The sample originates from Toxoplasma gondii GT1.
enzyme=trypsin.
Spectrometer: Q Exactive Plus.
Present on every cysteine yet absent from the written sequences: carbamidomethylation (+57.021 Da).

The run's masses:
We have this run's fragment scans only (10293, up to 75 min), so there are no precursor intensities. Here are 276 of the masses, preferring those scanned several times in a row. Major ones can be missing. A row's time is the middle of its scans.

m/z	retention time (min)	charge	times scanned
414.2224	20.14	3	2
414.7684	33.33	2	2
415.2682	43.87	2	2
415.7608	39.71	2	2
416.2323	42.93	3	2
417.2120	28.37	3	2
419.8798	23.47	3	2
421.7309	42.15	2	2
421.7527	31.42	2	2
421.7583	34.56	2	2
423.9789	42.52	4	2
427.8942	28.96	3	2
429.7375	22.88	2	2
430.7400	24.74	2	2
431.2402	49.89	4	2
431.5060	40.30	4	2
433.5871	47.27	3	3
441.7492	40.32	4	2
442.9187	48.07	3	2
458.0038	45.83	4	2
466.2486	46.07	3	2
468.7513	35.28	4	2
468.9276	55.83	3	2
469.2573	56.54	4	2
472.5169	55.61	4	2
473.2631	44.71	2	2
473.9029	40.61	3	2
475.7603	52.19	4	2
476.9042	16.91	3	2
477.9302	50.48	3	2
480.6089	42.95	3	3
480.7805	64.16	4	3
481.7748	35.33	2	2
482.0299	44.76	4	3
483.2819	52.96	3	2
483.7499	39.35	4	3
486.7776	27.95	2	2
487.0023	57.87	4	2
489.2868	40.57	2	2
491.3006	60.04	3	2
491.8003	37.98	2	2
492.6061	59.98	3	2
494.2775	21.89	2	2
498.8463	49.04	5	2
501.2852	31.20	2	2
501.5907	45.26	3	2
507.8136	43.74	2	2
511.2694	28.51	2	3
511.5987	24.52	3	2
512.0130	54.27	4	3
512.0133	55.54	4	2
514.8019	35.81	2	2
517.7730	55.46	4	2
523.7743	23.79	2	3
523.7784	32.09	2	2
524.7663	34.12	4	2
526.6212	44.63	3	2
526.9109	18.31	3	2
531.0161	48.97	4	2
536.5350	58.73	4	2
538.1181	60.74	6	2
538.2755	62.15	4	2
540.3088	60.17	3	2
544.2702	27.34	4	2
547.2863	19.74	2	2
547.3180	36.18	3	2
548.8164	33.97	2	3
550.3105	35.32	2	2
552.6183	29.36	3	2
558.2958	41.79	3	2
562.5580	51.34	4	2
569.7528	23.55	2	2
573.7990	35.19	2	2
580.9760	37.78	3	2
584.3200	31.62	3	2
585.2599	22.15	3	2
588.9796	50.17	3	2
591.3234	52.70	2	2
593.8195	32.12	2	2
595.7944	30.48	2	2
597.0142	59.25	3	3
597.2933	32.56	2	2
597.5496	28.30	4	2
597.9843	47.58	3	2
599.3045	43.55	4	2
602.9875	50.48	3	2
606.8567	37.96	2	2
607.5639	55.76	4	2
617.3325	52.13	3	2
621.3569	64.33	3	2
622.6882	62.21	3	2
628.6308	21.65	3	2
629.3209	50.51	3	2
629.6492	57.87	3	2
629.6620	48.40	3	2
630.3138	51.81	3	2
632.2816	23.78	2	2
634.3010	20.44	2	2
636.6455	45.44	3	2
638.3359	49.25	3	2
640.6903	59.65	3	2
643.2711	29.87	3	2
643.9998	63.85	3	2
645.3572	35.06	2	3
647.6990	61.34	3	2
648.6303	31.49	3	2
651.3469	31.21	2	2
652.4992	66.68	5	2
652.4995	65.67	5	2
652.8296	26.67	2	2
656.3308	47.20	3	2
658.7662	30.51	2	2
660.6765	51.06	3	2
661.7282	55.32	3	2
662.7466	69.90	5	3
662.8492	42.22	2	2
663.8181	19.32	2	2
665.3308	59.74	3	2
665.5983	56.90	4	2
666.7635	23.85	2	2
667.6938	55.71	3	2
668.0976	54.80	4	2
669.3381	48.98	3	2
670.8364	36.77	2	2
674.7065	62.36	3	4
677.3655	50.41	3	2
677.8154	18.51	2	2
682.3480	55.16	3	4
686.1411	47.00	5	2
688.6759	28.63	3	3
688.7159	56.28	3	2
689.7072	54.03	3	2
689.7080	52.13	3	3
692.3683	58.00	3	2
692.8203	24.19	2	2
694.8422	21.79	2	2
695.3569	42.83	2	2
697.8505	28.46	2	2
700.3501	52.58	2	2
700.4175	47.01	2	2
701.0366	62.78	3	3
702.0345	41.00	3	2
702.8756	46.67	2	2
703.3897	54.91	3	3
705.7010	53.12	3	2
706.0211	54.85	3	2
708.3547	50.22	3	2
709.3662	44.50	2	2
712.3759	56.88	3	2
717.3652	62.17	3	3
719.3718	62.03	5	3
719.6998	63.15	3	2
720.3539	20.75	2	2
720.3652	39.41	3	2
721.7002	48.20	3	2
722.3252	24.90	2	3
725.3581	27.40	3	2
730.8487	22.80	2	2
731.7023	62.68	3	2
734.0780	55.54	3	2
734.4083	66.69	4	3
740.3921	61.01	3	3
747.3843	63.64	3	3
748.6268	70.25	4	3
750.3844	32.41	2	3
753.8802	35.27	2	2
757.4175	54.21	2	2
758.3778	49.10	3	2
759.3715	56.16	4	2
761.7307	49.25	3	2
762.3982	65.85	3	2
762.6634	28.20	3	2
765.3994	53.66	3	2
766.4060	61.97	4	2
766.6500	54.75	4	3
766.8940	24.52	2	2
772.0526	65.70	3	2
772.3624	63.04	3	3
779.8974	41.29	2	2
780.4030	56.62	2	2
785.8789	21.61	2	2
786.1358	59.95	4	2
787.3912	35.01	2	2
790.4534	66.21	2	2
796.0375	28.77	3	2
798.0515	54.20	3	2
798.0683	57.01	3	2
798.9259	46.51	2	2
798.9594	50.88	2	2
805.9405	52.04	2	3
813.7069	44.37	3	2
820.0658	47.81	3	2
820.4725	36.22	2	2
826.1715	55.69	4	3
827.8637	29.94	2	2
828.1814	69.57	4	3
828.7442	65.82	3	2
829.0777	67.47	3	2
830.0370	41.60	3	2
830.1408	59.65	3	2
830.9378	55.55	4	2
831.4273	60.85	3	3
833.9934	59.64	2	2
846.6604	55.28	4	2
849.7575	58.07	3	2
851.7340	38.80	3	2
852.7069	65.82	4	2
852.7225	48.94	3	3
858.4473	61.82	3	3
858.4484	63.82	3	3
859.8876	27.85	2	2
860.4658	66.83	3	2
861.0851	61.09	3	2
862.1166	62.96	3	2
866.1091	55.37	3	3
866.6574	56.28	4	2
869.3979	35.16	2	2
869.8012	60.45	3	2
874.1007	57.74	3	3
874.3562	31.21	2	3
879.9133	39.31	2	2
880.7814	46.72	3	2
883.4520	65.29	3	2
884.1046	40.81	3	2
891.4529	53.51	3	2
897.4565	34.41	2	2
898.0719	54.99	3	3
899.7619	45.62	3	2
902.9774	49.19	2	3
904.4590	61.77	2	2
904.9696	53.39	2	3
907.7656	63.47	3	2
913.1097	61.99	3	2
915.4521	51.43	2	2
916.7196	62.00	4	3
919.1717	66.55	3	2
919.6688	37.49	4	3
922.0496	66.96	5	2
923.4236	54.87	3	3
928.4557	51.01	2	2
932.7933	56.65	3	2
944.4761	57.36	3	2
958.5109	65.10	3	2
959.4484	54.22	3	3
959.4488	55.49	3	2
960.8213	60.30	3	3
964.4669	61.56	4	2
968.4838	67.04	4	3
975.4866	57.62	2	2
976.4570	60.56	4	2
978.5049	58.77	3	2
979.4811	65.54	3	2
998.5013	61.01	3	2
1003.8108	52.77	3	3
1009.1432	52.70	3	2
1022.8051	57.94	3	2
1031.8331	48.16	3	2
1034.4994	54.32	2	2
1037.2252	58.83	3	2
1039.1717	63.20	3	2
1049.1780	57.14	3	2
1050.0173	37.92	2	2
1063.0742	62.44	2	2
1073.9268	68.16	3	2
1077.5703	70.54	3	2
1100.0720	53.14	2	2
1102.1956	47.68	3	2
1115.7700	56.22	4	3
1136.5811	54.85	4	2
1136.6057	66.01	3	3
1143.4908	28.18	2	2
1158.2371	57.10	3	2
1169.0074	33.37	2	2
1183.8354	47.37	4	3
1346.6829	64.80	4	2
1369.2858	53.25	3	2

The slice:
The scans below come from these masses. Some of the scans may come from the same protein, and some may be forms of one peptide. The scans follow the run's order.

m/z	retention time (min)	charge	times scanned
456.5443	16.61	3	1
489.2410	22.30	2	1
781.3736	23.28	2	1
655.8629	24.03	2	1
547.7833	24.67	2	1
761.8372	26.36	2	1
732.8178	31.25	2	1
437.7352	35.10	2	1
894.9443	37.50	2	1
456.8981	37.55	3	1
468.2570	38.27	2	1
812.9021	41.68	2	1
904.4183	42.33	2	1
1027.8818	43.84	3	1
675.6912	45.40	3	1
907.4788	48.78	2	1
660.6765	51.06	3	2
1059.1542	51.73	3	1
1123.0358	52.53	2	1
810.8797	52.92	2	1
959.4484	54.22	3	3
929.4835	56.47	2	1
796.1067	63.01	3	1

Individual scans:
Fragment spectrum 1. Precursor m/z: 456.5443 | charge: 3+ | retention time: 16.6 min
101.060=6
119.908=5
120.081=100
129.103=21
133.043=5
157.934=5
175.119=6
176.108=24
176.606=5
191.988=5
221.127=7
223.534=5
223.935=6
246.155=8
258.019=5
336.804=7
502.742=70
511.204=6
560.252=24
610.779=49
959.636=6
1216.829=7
Leading candidate: FTDTRADEQER, probability 90%
Protein: Putative translation elongation factor 2 family protein (TGGT1_205470, A0A125YJ59)
Annotation:
  120.081 imm(F)
  175.119 y1
  221.127 a2
  502.742 y8^2
  560.252 y9^2
  610.779 y10^2

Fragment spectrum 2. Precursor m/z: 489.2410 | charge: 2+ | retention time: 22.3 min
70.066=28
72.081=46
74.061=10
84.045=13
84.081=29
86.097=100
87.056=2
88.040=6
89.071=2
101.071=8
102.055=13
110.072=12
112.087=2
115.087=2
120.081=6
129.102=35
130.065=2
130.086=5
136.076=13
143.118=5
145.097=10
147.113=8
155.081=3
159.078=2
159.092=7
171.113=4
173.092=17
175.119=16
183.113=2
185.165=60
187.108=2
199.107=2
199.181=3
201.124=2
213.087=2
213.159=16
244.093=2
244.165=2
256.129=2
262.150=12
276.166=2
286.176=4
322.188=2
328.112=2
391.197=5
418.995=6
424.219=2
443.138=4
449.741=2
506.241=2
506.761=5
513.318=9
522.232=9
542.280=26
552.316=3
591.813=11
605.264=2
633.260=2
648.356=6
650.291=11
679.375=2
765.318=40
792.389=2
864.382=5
Leading candidate: LVDQMESR, probability 99%
Protein: Putative alternative splicing type 3 and (TGGT1_210980, S7UKQ1)
Annotation:
  72.081 imm(V)
  84.045 imm(E-H2O)
  86.097 imm(L/I)
  88.040 imm(D)
  101.071 imm(Q)
  102.055 imm(E)
  112.087 imm(R-NH3)
  175.119 y1
  185.165 a2
  213.159 b2
  244.093 int(DQ)
  262.150 y2
  391.197 y3
  522.232 y4
  633.260 y5-NH3
  650.291 y5
  765.318 y6
  864.382 y7

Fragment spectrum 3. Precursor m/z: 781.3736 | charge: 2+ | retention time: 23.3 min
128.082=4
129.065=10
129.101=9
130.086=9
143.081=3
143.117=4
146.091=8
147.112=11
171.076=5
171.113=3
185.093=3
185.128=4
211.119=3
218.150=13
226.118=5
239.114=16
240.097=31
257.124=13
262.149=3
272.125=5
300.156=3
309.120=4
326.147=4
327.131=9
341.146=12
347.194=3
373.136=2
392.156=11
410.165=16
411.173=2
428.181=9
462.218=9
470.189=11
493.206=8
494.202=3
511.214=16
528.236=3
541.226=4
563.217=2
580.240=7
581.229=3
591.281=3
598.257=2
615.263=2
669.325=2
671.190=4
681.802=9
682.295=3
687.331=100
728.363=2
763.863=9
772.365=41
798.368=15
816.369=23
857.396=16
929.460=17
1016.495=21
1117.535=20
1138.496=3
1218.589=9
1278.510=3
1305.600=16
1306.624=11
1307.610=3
Leading candidate: QQSTTSLEPQDEAK, probability 99%
Protein: Ubiquitin family protein (TGGT1_304680, S7W9N7)
Annotation:
  129.101 y1-H2O
  130.086 y1-NH3
  147.112 y1
  218.150 y2
  226.118 int(PQ)
  239.114 b2-H2O
  240.097 b2-NH3
  257.124 b2
  326.147 b3-H2O
  327.131 b3-NH3
  341.146 int(PQD)
  347.194 y3
  373.136 int(QDE)
  428.181 b4-NH3
  462.218 y4
  470.189 int(EPQD)
  528.236 b5-H2O
  541.226 int(PQDEA)
  615.263 b6-H2O
  669.325 y6-H2O
  687.331 y6
  728.363 b7-H2O
  772.365 prec-H2O^2
  798.368 y7-H2O
  816.369 y7
  857.396 b8-H2O
  929.460 y8
  1016.495 y9
  1117.535 y10
  1218.589 y11
  1305.600 y12

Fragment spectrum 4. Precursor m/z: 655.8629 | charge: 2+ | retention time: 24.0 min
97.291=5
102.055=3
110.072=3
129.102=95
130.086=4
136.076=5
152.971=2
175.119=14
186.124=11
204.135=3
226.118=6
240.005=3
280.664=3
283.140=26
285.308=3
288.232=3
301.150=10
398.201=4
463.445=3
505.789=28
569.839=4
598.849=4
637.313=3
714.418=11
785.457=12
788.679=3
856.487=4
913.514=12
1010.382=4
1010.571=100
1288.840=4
Leading candidate: DGKPGAAGQALAVR, probability 99%
Protein: Eukaryotic translation initiation factor 3 subunit K (TGGT1_262040, S7UXN8)
Annotation:
  175.119 y1
  186.124 int(GK)
  226.118 int(PGA)
  283.140 b3-H2O
  301.150 b3
  398.201 b4
  505.789 y11^2
  569.839 y12^2
  714.418 y7
  785.457 y8
  856.487 y9
  913.514 y10
  1010.571 y11

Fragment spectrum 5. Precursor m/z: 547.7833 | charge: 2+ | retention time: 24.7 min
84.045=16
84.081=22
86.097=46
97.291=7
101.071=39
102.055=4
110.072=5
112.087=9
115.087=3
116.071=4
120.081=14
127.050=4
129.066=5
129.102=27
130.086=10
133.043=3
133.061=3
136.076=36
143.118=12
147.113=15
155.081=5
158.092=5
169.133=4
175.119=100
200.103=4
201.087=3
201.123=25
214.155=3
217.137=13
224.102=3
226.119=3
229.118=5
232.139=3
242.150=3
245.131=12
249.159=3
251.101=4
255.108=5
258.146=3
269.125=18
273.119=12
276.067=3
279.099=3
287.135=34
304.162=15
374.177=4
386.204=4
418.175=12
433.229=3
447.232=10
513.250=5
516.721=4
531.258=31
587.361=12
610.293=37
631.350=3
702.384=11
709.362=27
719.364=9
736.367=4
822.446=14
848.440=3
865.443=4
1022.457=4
Leading candidate: GSQLVYNTGR, probability 99%
Protein: Sucrose-6F-phosphate phosphohydrolase (TGGT1_217850, S7WA27)
Annotation:
  84.045 imm(Q-NH3)
  86.097 imm(L/I)
  101.071 imm(Q)
  112.087 imm(R-NH3)
  127.050 b2-H2O
  136.076 imm(Y)
  158.092 y1-NH3
  175.119 y1
  232.139 y2
  255.108 b3-H2O
  273.119 b3
  386.204 b4
  447.232 y4
  610.293 y5
  709.362 y6
  822.446 y7

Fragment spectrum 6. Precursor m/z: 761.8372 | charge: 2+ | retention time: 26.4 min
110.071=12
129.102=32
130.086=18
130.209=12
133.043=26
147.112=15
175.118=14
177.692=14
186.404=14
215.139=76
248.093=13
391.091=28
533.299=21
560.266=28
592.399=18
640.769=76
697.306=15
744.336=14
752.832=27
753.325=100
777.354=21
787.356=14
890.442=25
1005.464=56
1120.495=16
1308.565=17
Leading candidate: EICDDLEDRETK, probability 98%
Protein: Cof family hydrolase subfamily protein (TGGT1_243910, S7UEQ4)
Annotation:
  129.102 y1-H2O
  130.086 y1-NH3
  133.043 imm(C(cam))
  147.112 y1
  215.139 a2
  533.299 y4
  640.769 y10^2
  697.306 y11^2
  752.832 prec-H2O^2
  753.325 prec-NH3^2
  777.354 y6
  890.442 y7
  1005.464 y8
  1120.495 y9

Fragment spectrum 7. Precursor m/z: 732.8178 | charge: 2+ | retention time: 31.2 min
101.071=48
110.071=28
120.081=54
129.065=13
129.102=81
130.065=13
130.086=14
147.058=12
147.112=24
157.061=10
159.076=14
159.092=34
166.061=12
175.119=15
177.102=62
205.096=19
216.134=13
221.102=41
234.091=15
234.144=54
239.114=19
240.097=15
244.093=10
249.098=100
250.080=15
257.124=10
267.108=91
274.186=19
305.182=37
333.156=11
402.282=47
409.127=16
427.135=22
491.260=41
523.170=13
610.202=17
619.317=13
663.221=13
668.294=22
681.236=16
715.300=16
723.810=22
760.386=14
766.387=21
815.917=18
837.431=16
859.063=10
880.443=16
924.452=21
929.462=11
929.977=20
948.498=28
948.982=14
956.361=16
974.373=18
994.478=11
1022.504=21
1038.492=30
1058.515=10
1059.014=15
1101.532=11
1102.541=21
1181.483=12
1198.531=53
Leading candidate: EHCNSAFQWASK, probability 99%
Protein: Putative translation elongation factor 2 family protein (TGGT1_205470, A0A125YJ59)
Annotation:
  101.071 imm(Q)
  110.071 imm(H)
  120.081 imm(F)
  129.102 y1-H2O
  130.086 y1-NH3
  147.112 y1
  159.076 int(SA)
  159.092 imm(W)
  216.134 y2-H2O
  234.144 y2
  239.114 a2
  249.098 b2-H2O
  267.108 b2
  305.182 y3
  409.127 b3-H2O
  427.135 b3
  491.260 y4
  523.170 b4-H2O
  610.202 b5-H2O
  619.317 y5
  668.294 y11^2
  681.236 b6-H2O
  723.810 prec-H2O^2
  766.387 y6
  837.431 y7
  924.452 y8
  956.361 b8-H2O
  974.373 b8
  1038.492 y9
  1181.483 y10-NH3
  1198.531 y10

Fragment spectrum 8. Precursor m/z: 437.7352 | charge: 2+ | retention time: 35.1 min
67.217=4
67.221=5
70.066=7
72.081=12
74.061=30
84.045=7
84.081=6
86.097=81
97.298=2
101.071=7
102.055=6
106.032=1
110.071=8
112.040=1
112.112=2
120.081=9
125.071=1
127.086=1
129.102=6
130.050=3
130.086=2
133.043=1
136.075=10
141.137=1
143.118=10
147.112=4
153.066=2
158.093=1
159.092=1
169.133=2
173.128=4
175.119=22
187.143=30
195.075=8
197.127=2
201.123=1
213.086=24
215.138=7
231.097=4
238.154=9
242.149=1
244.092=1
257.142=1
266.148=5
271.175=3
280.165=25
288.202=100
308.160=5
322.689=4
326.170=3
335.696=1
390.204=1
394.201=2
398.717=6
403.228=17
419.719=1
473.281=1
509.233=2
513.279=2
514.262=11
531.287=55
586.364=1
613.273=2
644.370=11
Leading candidate: [Acetyl]-STLQDIR, probability 99%
Protein: GAP40 protein (TGGT1_249850, A0A125YP05)
Annotation:
  74.061 imm(T)
  84.045 imm(Q-NH3)
  86.097 imm(L/I)
  101.071 imm(Q)
  102.055 a1
  130.050 b1
  158.093 y1-NH3
  175.119 y1
  187.143 int(TL-CO)
  197.127 int(TL-H2O)
  213.086 b2-H2O
  215.138 int(TL)
  231.097 b2
  242.149 int(LQ)
  244.092 int(QD)
  257.142 y4-H2O^2
  266.148 y4^2
  271.175 y2-NH3
  288.202 y2
  322.689 y5^2
  326.170 b3-H2O
  403.228 y3
  513.279 y4-H2O
  514.262 y4-NH3
  531.287 y4
  644.370 y5

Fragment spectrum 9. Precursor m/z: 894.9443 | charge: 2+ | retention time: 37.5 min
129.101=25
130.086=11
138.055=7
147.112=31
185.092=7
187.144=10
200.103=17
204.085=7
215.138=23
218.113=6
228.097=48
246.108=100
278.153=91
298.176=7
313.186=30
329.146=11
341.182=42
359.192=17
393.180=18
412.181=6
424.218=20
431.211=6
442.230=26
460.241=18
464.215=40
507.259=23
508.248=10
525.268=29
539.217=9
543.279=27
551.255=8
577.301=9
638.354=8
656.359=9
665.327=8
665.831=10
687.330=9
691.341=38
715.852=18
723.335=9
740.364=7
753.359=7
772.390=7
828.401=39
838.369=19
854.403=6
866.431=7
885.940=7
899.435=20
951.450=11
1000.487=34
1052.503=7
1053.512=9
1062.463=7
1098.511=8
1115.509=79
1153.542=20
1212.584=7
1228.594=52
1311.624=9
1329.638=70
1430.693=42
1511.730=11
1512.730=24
Leading candidate: SGTLTTLDTAHNIADMK, probability 99%
Protein: Putative translation elongation factor 2 family protein (TGGT1_205470, A0A125YJ59)
Annotation:
  129.101 y1-H2O
  130.086 y1-NH3
  147.112 y1
  187.144 int(TL-CO)
  215.138 int(TL)
  218.113 a3
  228.097 b3-H2O
  246.108 b3
  278.153 y2
  341.182 b4-H2O
  359.192 b4
  393.180 y3
  431.211 int(TTLD)
  442.230 b5-H2O
  460.241 b5
  464.215 y4
  543.279 b6-H2O
  577.301 y5
  656.359 b7-H2O
  665.327 y12^2
  665.831 y12^2 iso1
  691.341 y6
  715.852 y13^2
  772.390 y14^2
  828.401 y7
  885.940 prec-H2O^2
  899.435 y8
  1000.487 y9
  1115.509 y10
  1212.584 b12
  1228.594 y11
  1311.624 y12-H2O
  1329.638 y12
  1430.693 y13
  1511.730 b15

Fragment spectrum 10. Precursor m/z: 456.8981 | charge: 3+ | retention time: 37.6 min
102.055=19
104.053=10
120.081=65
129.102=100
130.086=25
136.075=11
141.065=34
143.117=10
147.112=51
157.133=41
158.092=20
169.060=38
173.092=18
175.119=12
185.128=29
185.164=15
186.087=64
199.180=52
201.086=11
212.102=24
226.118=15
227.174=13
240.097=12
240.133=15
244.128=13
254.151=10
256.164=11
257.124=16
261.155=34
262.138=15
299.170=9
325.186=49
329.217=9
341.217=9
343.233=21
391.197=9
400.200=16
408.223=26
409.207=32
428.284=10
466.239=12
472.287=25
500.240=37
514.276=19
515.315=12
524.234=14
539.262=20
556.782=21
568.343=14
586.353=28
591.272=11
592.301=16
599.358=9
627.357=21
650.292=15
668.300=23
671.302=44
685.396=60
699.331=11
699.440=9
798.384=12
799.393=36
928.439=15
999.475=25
Leading candidate: ANALAEKFDFDK, probability 99%
Protein: Putative translation elongation factor 2 family protein (TGGT1_205470, A0A125YJ59)
Annotation:
  102.055 imm(E)
  120.081 imm(F)
  129.102 y1-H2O
  130.086 y1-NH3
  147.112 y1
  158.092 a2
  169.060 b2-NH3
  186.087 b2
  240.097 b3-NH3
  244.128 y2-H2O
  256.164 int(ALA)
  257.124 b3
  262.138 y2
  299.170 int(NAL)
  391.197 y3-H2O
  400.200 y6^2
  409.207 y3
  500.240 y8^2
  524.234 y4
  556.782 y9^2
  592.301 y10^2
  671.302 y5
  799.393 y6
  928.439 y7
  999.475 y8

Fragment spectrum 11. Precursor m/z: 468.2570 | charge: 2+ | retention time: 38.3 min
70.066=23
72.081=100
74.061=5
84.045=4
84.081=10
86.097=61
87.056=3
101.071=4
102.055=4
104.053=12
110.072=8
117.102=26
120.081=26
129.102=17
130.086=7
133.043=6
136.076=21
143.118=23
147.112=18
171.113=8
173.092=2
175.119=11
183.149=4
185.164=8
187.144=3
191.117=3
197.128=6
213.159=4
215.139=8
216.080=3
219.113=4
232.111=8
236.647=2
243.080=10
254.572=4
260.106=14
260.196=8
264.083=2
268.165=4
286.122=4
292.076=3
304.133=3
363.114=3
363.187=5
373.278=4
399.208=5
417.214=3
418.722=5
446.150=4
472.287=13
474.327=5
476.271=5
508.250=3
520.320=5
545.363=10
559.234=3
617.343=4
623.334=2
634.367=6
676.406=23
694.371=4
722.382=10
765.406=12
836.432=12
Leading candidate: VCMATLLK, probability 99%
Protein: Eukaryotic translation initiation factor 3 subunit K (TGGT1_262040, S7UXN8)
Annotation:
  72.081 imm(V)
  74.061 imm(T)
  84.081 imm(K-NH3)
  86.097 imm(L/I)
  104.053 imm(M)
  129.102 y1-H2O
  130.086 y1-NH3
  133.043 imm(C(cam))
  147.112 y1
  173.092 int(AT)
  187.144 int(TL-CO)
  197.128 int(TL-H2O)
  215.139 int(TL)
  232.111 a2
  260.106 b2
  260.196 y2
  264.083 int(CM-CO)
  286.122 int(MAT-H2O)
  292.076 int(CM)
  304.133 int(MAT)
  363.114 int(CMA)
  373.278 y3
  417.214 int(MATL)
  418.722 y7^2
  474.327 y4
  545.363 y5
  676.406 y6
  836.432 y7

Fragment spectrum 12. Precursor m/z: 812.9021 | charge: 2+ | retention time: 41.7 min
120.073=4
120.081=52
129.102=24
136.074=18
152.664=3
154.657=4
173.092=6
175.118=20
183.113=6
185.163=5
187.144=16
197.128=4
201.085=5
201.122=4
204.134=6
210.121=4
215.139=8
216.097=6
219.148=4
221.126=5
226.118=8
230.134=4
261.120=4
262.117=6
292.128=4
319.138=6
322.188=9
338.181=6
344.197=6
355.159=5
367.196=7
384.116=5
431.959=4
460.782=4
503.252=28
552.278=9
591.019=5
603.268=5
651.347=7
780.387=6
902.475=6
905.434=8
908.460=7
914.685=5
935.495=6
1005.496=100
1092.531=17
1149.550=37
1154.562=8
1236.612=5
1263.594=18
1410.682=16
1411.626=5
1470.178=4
Leading candidate: LTFNGSPQEVTEFR, probability 99%
Protein: Cof family hydrolase subfamily protein (TGGT1_243910, S7UEQ4)
Annotation:
  120.081 imm(F)
  175.118 y1
  183.113 int(VT-H2O)
  187.144 a2
  197.128 b2-H2O
  201.122 int(VT)
  215.139 b2
  226.118 int(PQ)
  262.117 int(FN)
  319.138 int(FNG)
  322.188 y2
  344.197 b3-H2O
  355.159 int(PQE)
  503.252 y8^2
  552.278 y4
  603.268 b6-NH3
  651.347 y5
  780.387 y6
  1005.496 y8
  1092.531 y9
  1149.550 y10
  1263.594 y11

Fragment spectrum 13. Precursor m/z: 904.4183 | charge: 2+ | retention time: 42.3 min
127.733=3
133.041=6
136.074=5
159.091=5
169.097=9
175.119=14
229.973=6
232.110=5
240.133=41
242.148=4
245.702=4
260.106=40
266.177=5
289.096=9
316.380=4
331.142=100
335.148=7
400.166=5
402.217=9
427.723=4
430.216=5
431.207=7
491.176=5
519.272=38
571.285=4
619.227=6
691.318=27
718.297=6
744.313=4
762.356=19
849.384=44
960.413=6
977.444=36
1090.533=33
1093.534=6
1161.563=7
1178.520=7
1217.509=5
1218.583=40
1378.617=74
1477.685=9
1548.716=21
Leading candidate: VCAVCGALQSAGDALCR, probability 99%
Protein: Putative alternative splicing type 3 and (TGGT1_210980, S7UKQ1)
Annotation:
  133.041 imm(C(cam))
  175.119 y1
  232.110 a2
  242.148 int(LQ)
  260.106 b2
  289.096 int(CGA)
  331.142 b3
  335.148 y2
  402.217 a4
  430.216 b4
  431.207 y3-NH3
  491.176 int(CAVC)
  519.272 y4
  691.318 y6
  718.297 b7
  762.356 y7
  849.384 y8
  960.413 y9-NH3
  977.444 y9
  1090.533 y10
  1161.563 y11
  1218.583 y12
  1378.617 y13
  1477.685 y14
  1548.716 y15

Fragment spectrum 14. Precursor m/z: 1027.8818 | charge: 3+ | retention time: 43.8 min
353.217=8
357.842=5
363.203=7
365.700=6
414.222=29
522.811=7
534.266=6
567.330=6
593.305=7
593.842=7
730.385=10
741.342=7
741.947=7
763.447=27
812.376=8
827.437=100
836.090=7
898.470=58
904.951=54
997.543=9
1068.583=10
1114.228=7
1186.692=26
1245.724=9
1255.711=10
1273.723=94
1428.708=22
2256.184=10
Leading candidate: RLPEAPVPALAASPPSVGSTDAVAPPVSGASGR, probability 90%
Protein: Ubiquitin family protein (TGGT1_304680, S7W9N7)
Annotation:
  353.217 int(PALA)
  365.700 y8^2
  414.222 y9^2
  522.811 b10^2
  534.266 y6
  567.330 b5
  593.842 b12^2
  730.385 y8
  763.447 b7
  827.437 y9
  898.470 y10
  904.951 y20^2
  997.543 y11
  1068.583 y12
  1186.692 b12
  1245.724 a13
  1255.711 b13-H2O
  1273.723 b13
  1428.708 y16

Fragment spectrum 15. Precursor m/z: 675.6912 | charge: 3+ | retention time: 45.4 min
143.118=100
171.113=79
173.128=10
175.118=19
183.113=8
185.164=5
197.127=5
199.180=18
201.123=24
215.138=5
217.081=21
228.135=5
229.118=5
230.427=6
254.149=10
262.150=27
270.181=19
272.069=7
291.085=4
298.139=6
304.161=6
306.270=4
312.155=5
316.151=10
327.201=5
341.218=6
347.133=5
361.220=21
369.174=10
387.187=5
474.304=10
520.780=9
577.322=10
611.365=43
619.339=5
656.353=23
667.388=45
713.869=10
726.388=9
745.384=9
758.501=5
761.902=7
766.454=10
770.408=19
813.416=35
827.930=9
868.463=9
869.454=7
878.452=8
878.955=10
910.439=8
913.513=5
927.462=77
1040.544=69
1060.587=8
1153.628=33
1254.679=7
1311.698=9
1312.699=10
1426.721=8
Leading candidate: AVVTDLDGTLLNSDHLVSR, probability 99%
Protein: Cof family hydrolase subfamily protein (TGGT1_243910, S7UEQ4)
Annotation:
  143.118 a2
  171.113 b2
  173.128 int(VT-CO)
  175.118 y1
  183.113 int(VT-H2O)
  197.127 int(TL-H2O)
  201.123 int(VT)
  215.138 int(TL)
  217.081 int(TD)
  228.135 int(LN)
  229.118 int(DL)
  262.150 y2
  270.181 b3
  298.139 int(VTD-H2O)
  316.151 int(VTD)
  341.218 int(LLN)
  361.220 y3
  387.187 int(LDGT)
  474.304 y4
  520.780 y9^2
  577.322 y10^2
  611.365 y5
  656.353 y12^2
  713.869 y13^2
  726.388 y6
  761.902 y14-NH3^2
  770.408 y14^2
  813.416 y7
  827.930 y15^2
  878.452 y16^2
  878.955 y16^2 iso1
  910.439 y8-NH3
  927.462 y8
  1040.544 y9
  1153.628 y10
  1254.679 y11
  1311.698 y12
  1312.699 y12 iso1
  1426.721 y13

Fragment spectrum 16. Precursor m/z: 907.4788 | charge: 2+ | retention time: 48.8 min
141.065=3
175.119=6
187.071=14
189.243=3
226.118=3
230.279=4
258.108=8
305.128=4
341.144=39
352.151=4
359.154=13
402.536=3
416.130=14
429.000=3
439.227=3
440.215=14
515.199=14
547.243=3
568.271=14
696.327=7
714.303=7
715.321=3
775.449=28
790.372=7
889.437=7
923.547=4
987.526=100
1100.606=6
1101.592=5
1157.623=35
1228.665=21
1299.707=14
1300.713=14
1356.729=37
Leading candidate: DAATVGAAGIPDGSMILVR, probability 99%
Protein: Ubiquitin family protein (TGGT1_304680, S7W9N7)
Annotation:
  175.119 y1
  187.071 b2
  258.108 b3
  341.144 b4-H2O
  359.154 b4
  440.215 b5-H2O
  568.271 b7-H2O
  696.327 b9-H2O
  775.449 y7
  987.526 y9
  1100.606 y10
  1157.623 y11
  1228.665 y12
  1299.707 y13
  1300.713 y13 iso1
  1356.729 y14

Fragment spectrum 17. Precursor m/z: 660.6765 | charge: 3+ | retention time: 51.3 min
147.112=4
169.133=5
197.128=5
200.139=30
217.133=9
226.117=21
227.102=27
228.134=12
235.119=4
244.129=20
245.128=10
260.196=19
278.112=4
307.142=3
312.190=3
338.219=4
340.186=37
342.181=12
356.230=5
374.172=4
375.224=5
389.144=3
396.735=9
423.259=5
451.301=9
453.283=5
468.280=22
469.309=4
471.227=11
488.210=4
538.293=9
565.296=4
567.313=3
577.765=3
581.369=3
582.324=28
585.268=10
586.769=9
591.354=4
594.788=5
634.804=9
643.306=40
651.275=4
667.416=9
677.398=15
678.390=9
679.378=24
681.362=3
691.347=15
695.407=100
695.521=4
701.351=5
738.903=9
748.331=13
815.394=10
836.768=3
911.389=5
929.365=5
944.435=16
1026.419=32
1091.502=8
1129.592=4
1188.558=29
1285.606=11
Leading candidate: NLKPEIPPFENYYDKL, probability 99%
Protein: Putative translation elongation factor 2 family protein (TGGT1_205470, A0A125YJ59)
Annotation:
  200.139 a2
  217.133 int(PF-CO)
  227.102 int(PE)
  228.134 b2
  244.129 int(DK)
  245.128 int(PF)
  260.196 y2
  278.112 int(NY)
  338.219 b3-H2O
  340.186 int(PEI)
  342.181 int(PPF)
  356.230 b3
  374.172 int(PFE)
  375.224 y3
  396.735 b7^2
  453.283 b4
  468.280 int(LKPE)
  471.227 int(PPFE)
  488.210 int(PFEN)
  538.293 y4
  565.296 b5-NH3
  582.324 b5
  585.268 int(PPFEN)
  594.788 y9^2
  643.306 y10^2
  651.275 int(PFENY)
  667.416 a6
  677.398 b6-H2O
  681.362 int(PEIPPF)
  695.407 b6
  701.351 y5
  748.331 int(PPFENY)
  815.394 y6
  944.435 y7
  1091.502 y8
  1188.558 y9
  1285.606 y10

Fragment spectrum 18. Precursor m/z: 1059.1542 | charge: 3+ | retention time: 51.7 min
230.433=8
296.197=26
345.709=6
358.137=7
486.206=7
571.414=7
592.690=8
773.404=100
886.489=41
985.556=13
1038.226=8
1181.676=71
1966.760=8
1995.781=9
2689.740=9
Leading candidate: NPYTWYTKDEYDECEPVVLPSVDDLK, probability 60%
Protein: Cof family hydrolase subfamily protein (TGGT1_243910, S7UEQ4), if the peptide is right
Annotation:
  296.197 int(PVV)
  358.137 b3-NH3
  773.404 y7
  886.489 y8
  985.556 y9
  1181.676 y11

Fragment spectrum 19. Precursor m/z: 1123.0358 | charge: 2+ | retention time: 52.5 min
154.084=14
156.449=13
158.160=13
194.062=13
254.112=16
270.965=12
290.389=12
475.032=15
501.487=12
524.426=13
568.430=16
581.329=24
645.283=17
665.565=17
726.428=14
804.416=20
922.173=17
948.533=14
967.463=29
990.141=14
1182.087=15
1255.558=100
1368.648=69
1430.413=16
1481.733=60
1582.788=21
Leading candidate: YDPSSLTLLCQYTEEQVAK, probability 90%
Protein: Eukaryotic translation initiation factor 3 subunit K (TGGT1_262040, S7UXN8)
Annotation:
  645.283 b6-H2O
  804.416 y7
  967.463 y8
  1255.558 y10
  1368.648 y11
  1481.733 y12
  1582.788 y13

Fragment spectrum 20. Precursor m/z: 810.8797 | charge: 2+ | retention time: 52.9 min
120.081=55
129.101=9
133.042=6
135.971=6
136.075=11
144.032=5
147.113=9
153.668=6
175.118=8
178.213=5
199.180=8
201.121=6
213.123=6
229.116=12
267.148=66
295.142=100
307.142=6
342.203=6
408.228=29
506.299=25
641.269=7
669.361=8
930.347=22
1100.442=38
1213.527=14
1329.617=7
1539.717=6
Leading candidate: FFLLGLCEGNYCK, probability 99%
Protein: Uncharacterized protein (TGGT1_245610, S7V184)
Annotation:
  120.081 imm(F)
  129.101 y1-H2O
  133.042 imm(C(cam))
  136.075 imm(Y)
  147.113 y1
  267.148 a2
  295.142 b2
  307.142 y2
  408.228 b3
  641.269 y5
  930.347 y7
  1100.442 y9
  1213.527 y10

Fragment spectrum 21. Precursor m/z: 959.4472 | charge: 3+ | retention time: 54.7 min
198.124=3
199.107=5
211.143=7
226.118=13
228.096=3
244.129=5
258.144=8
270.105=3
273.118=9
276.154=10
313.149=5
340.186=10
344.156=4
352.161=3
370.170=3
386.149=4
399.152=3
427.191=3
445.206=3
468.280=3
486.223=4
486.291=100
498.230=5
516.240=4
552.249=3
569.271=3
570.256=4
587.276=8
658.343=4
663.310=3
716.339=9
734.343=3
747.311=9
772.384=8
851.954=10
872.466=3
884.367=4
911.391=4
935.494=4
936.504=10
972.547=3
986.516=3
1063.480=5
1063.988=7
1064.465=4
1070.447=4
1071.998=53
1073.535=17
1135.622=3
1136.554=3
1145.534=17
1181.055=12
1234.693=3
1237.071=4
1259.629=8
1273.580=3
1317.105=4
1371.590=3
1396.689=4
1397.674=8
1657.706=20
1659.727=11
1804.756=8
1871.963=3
Leading candidate: AATSGQAFPQCVFDHWSTLNGDPLEK, probability 99%
Protein: Putative translation elongation factor 2 family protein (TGGT1_205470, A0A125YJ59)
Annotation:
  211.143 int(PL)
  226.118 b3-H2O
  244.129 b3
  258.144 y2-H2O
  270.105 int(GDP)
  273.118 int(SGQ)
  276.154 y2
  313.149 b4-H2O
  340.186 int(PLE)
  344.156 int(SGQA)
  370.170 b5-H2O
  386.149 int(PQC)
  468.280 y4-H2O
  486.291 y4
  498.230 b6-H2O
  516.240 b6
  569.271 b7-H2O
  570.256 b7-NH3
  587.276 b7
  658.343 y6
  716.339 b8-H2O
  734.343 b8
  747.311 int(PQCVFD)
  772.384 y7
  986.516 y9
  1063.480 y18-NH3^2
  1063.988 y18-NH3^2 iso1
  1071.998 y18^2
  1073.535 y10
  1145.534 y19^2
  1181.055 y20^2
  1259.629 y11
  1273.580 y22^2
  1317.105 y23^2
  1396.689 y12

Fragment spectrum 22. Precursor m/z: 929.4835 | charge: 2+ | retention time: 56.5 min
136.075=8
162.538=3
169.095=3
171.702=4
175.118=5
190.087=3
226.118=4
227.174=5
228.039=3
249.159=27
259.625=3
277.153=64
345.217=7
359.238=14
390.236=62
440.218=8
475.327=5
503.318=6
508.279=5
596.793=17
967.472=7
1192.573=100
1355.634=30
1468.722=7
Leading candidate: LYLLYPQCFSVDLAR, probability 99%
Protein: Eukaryotic translation initiation factor 3 subunit K (TGGT1_262040, S7UXN8)
Annotation:
  136.075 imm(Y)
  175.118 y1
  226.118 int(PQ)
  227.174 int(LL)
  249.159 a2
  277.153 b2
  359.238 y3
  390.236 b3
  475.327 a4
  503.318 b4
  596.793 y10^2
  967.472 y8
  1192.573 y10
  1355.634 y11
  1468.722 y12

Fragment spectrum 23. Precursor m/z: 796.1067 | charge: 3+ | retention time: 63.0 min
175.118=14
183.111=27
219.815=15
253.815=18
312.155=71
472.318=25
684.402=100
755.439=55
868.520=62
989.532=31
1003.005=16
Leading candidate: IISYADAALAPVDFALAPDLAIR, probability 90%
Protein: Acetyl-CoA acetyltransferase (TGGT1_301120, A0A125YTZ2)
Annotation:
  175.118 y1
  312.155 int(PVD)
  472.318 y4
  684.402 y6
  755.439 y7
  868.520 y8
  989.532 b10

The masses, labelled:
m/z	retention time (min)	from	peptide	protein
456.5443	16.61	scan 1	FTDTRADEQER	Putative translation elongation factor 2 family protein (A0A125YJ59)
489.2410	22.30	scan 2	LVDQMESR	Putative alternative splicing type 3 and (S7UKQ1)
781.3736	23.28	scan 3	QQSTTSLEPQDEAK	Ubiquitin family protein (S7W9N7)
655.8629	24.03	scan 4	DGKPGAAGQALAVR	Eukaryotic translation initiation factor 3 subunit K (S7UXN8)
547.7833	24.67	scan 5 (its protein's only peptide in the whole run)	GSQLVYNTGR	Sucrose-6F-phosphate phosphohydrolase (S7WA27) (rests on one peptide)
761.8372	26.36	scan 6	EICDDLEDRETK	Cof family hydrolase subfamily protein (S7UEQ4)
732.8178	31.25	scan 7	EHCNSAFQWASK	Putative translation elongation factor 2 family protein (A0A125YJ59)
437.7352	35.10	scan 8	[Acetyl]-STLQDIR	GAP40 protein (A0A125YP05)
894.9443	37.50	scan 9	SGTLTTLDTAHNIADMK	Putative translation elongation factor 2 family protein (A0A125YJ59)
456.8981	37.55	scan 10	ANALAEKFDFDK	Putative translation elongation factor 2 family protein (A0A125YJ59)
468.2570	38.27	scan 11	VCMATLLK	Eukaryotic translation initiation factor 3 subunit K (S7UXN8)
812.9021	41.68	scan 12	LTFNGSPQEVTEFR	Cof family hydrolase subfamily protein (S7UEQ4)
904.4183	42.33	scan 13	VCAVCGALQSAGDALCR	Putative alternative splicing type 3 and (S7UKQ1)
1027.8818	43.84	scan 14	RLPEAPVPALAASPPSVGSTDAVAPPVSGASGR	Ubiquitin family protein (S7W9N7)
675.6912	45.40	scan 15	AVVTDLDGTLLNSDHLVSR	Cof family hydrolase subfamily protein (S7UEQ4)
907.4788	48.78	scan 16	DAATVGAAGIPDGSMILVR	Ubiquitin family protein (S7W9N7)
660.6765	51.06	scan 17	NLKPEIPPFENYYDKL	Putative translation elongation factor 2 family protein (A0A125YJ59)
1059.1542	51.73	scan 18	NPYTWYTKDEYDECEPVVLPSVDDLK (uncertain)	Cof family hydrolase subfamily protein (S7UEQ4), if the peptide is right
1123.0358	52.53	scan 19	YDPSSLTLLCQYTEEQVAK	Eukaryotic translation initiation factor 3 subunit K (S7UXN8)
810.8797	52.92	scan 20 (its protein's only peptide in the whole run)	FFLLGLCEGNYCK	Uncharacterized protein (S7V184) (rests on one peptide)
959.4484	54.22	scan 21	AATSGQAFPQCVFDHWSTLNGDPLEK	Putative translation elongation factor 2 family protein (A0A125YJ59)
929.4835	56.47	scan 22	LYLLYPQCFSVDLAR	Eukaryotic translation initiation factor 3 subunit K (S7UXN8)
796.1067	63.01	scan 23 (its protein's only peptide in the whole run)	IISYADAALAPVDFALAPDLAIR	Acetyl-CoA acetyltransferase (A0A125YTZ2) (rests on one peptide)

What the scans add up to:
- Scans 1, 7, 9, 10, 17 and 21: 6 peptides of Putative translation elongation factor 2 family protein (TGGT1_205470, A0A125YJ59). These scans cover residues 56-66, 456-472, 606-617, 651-662, 776-801 and 817-832 of its 832 residues.
- Scans 2 and 13: 2 peptides of Putative alternative splicing type 3 and (TGGT1_210980, S7UKQ1). These scans cover residues 94-101 and 186-202 of its 554 residues.
- Scans 3, 14 and 16: 3 peptides of Ubiquitin family protein (TGGT1_304680, S7W9N7). These scans cover residues 54-105 and 470-483 of its 527 residues.
- Scans 4, 11, 19 and 22: 4 peptides of Eukaryotic translation initiation factor 3 subunit K (TGGT1_262040, S7UXN8). These scans cover residues 27-45, 59-73, 235-248 and 262-269 of its 269 residues.
- Scans 6, 12 and 15: 3 peptides of Cof family hydrolase subfamily protein (TGGT1_243910, S7UEQ4). These scans cover residues 91-109, 244-257 and 357-368 of its 374 residues. Scan 18 may belong here too.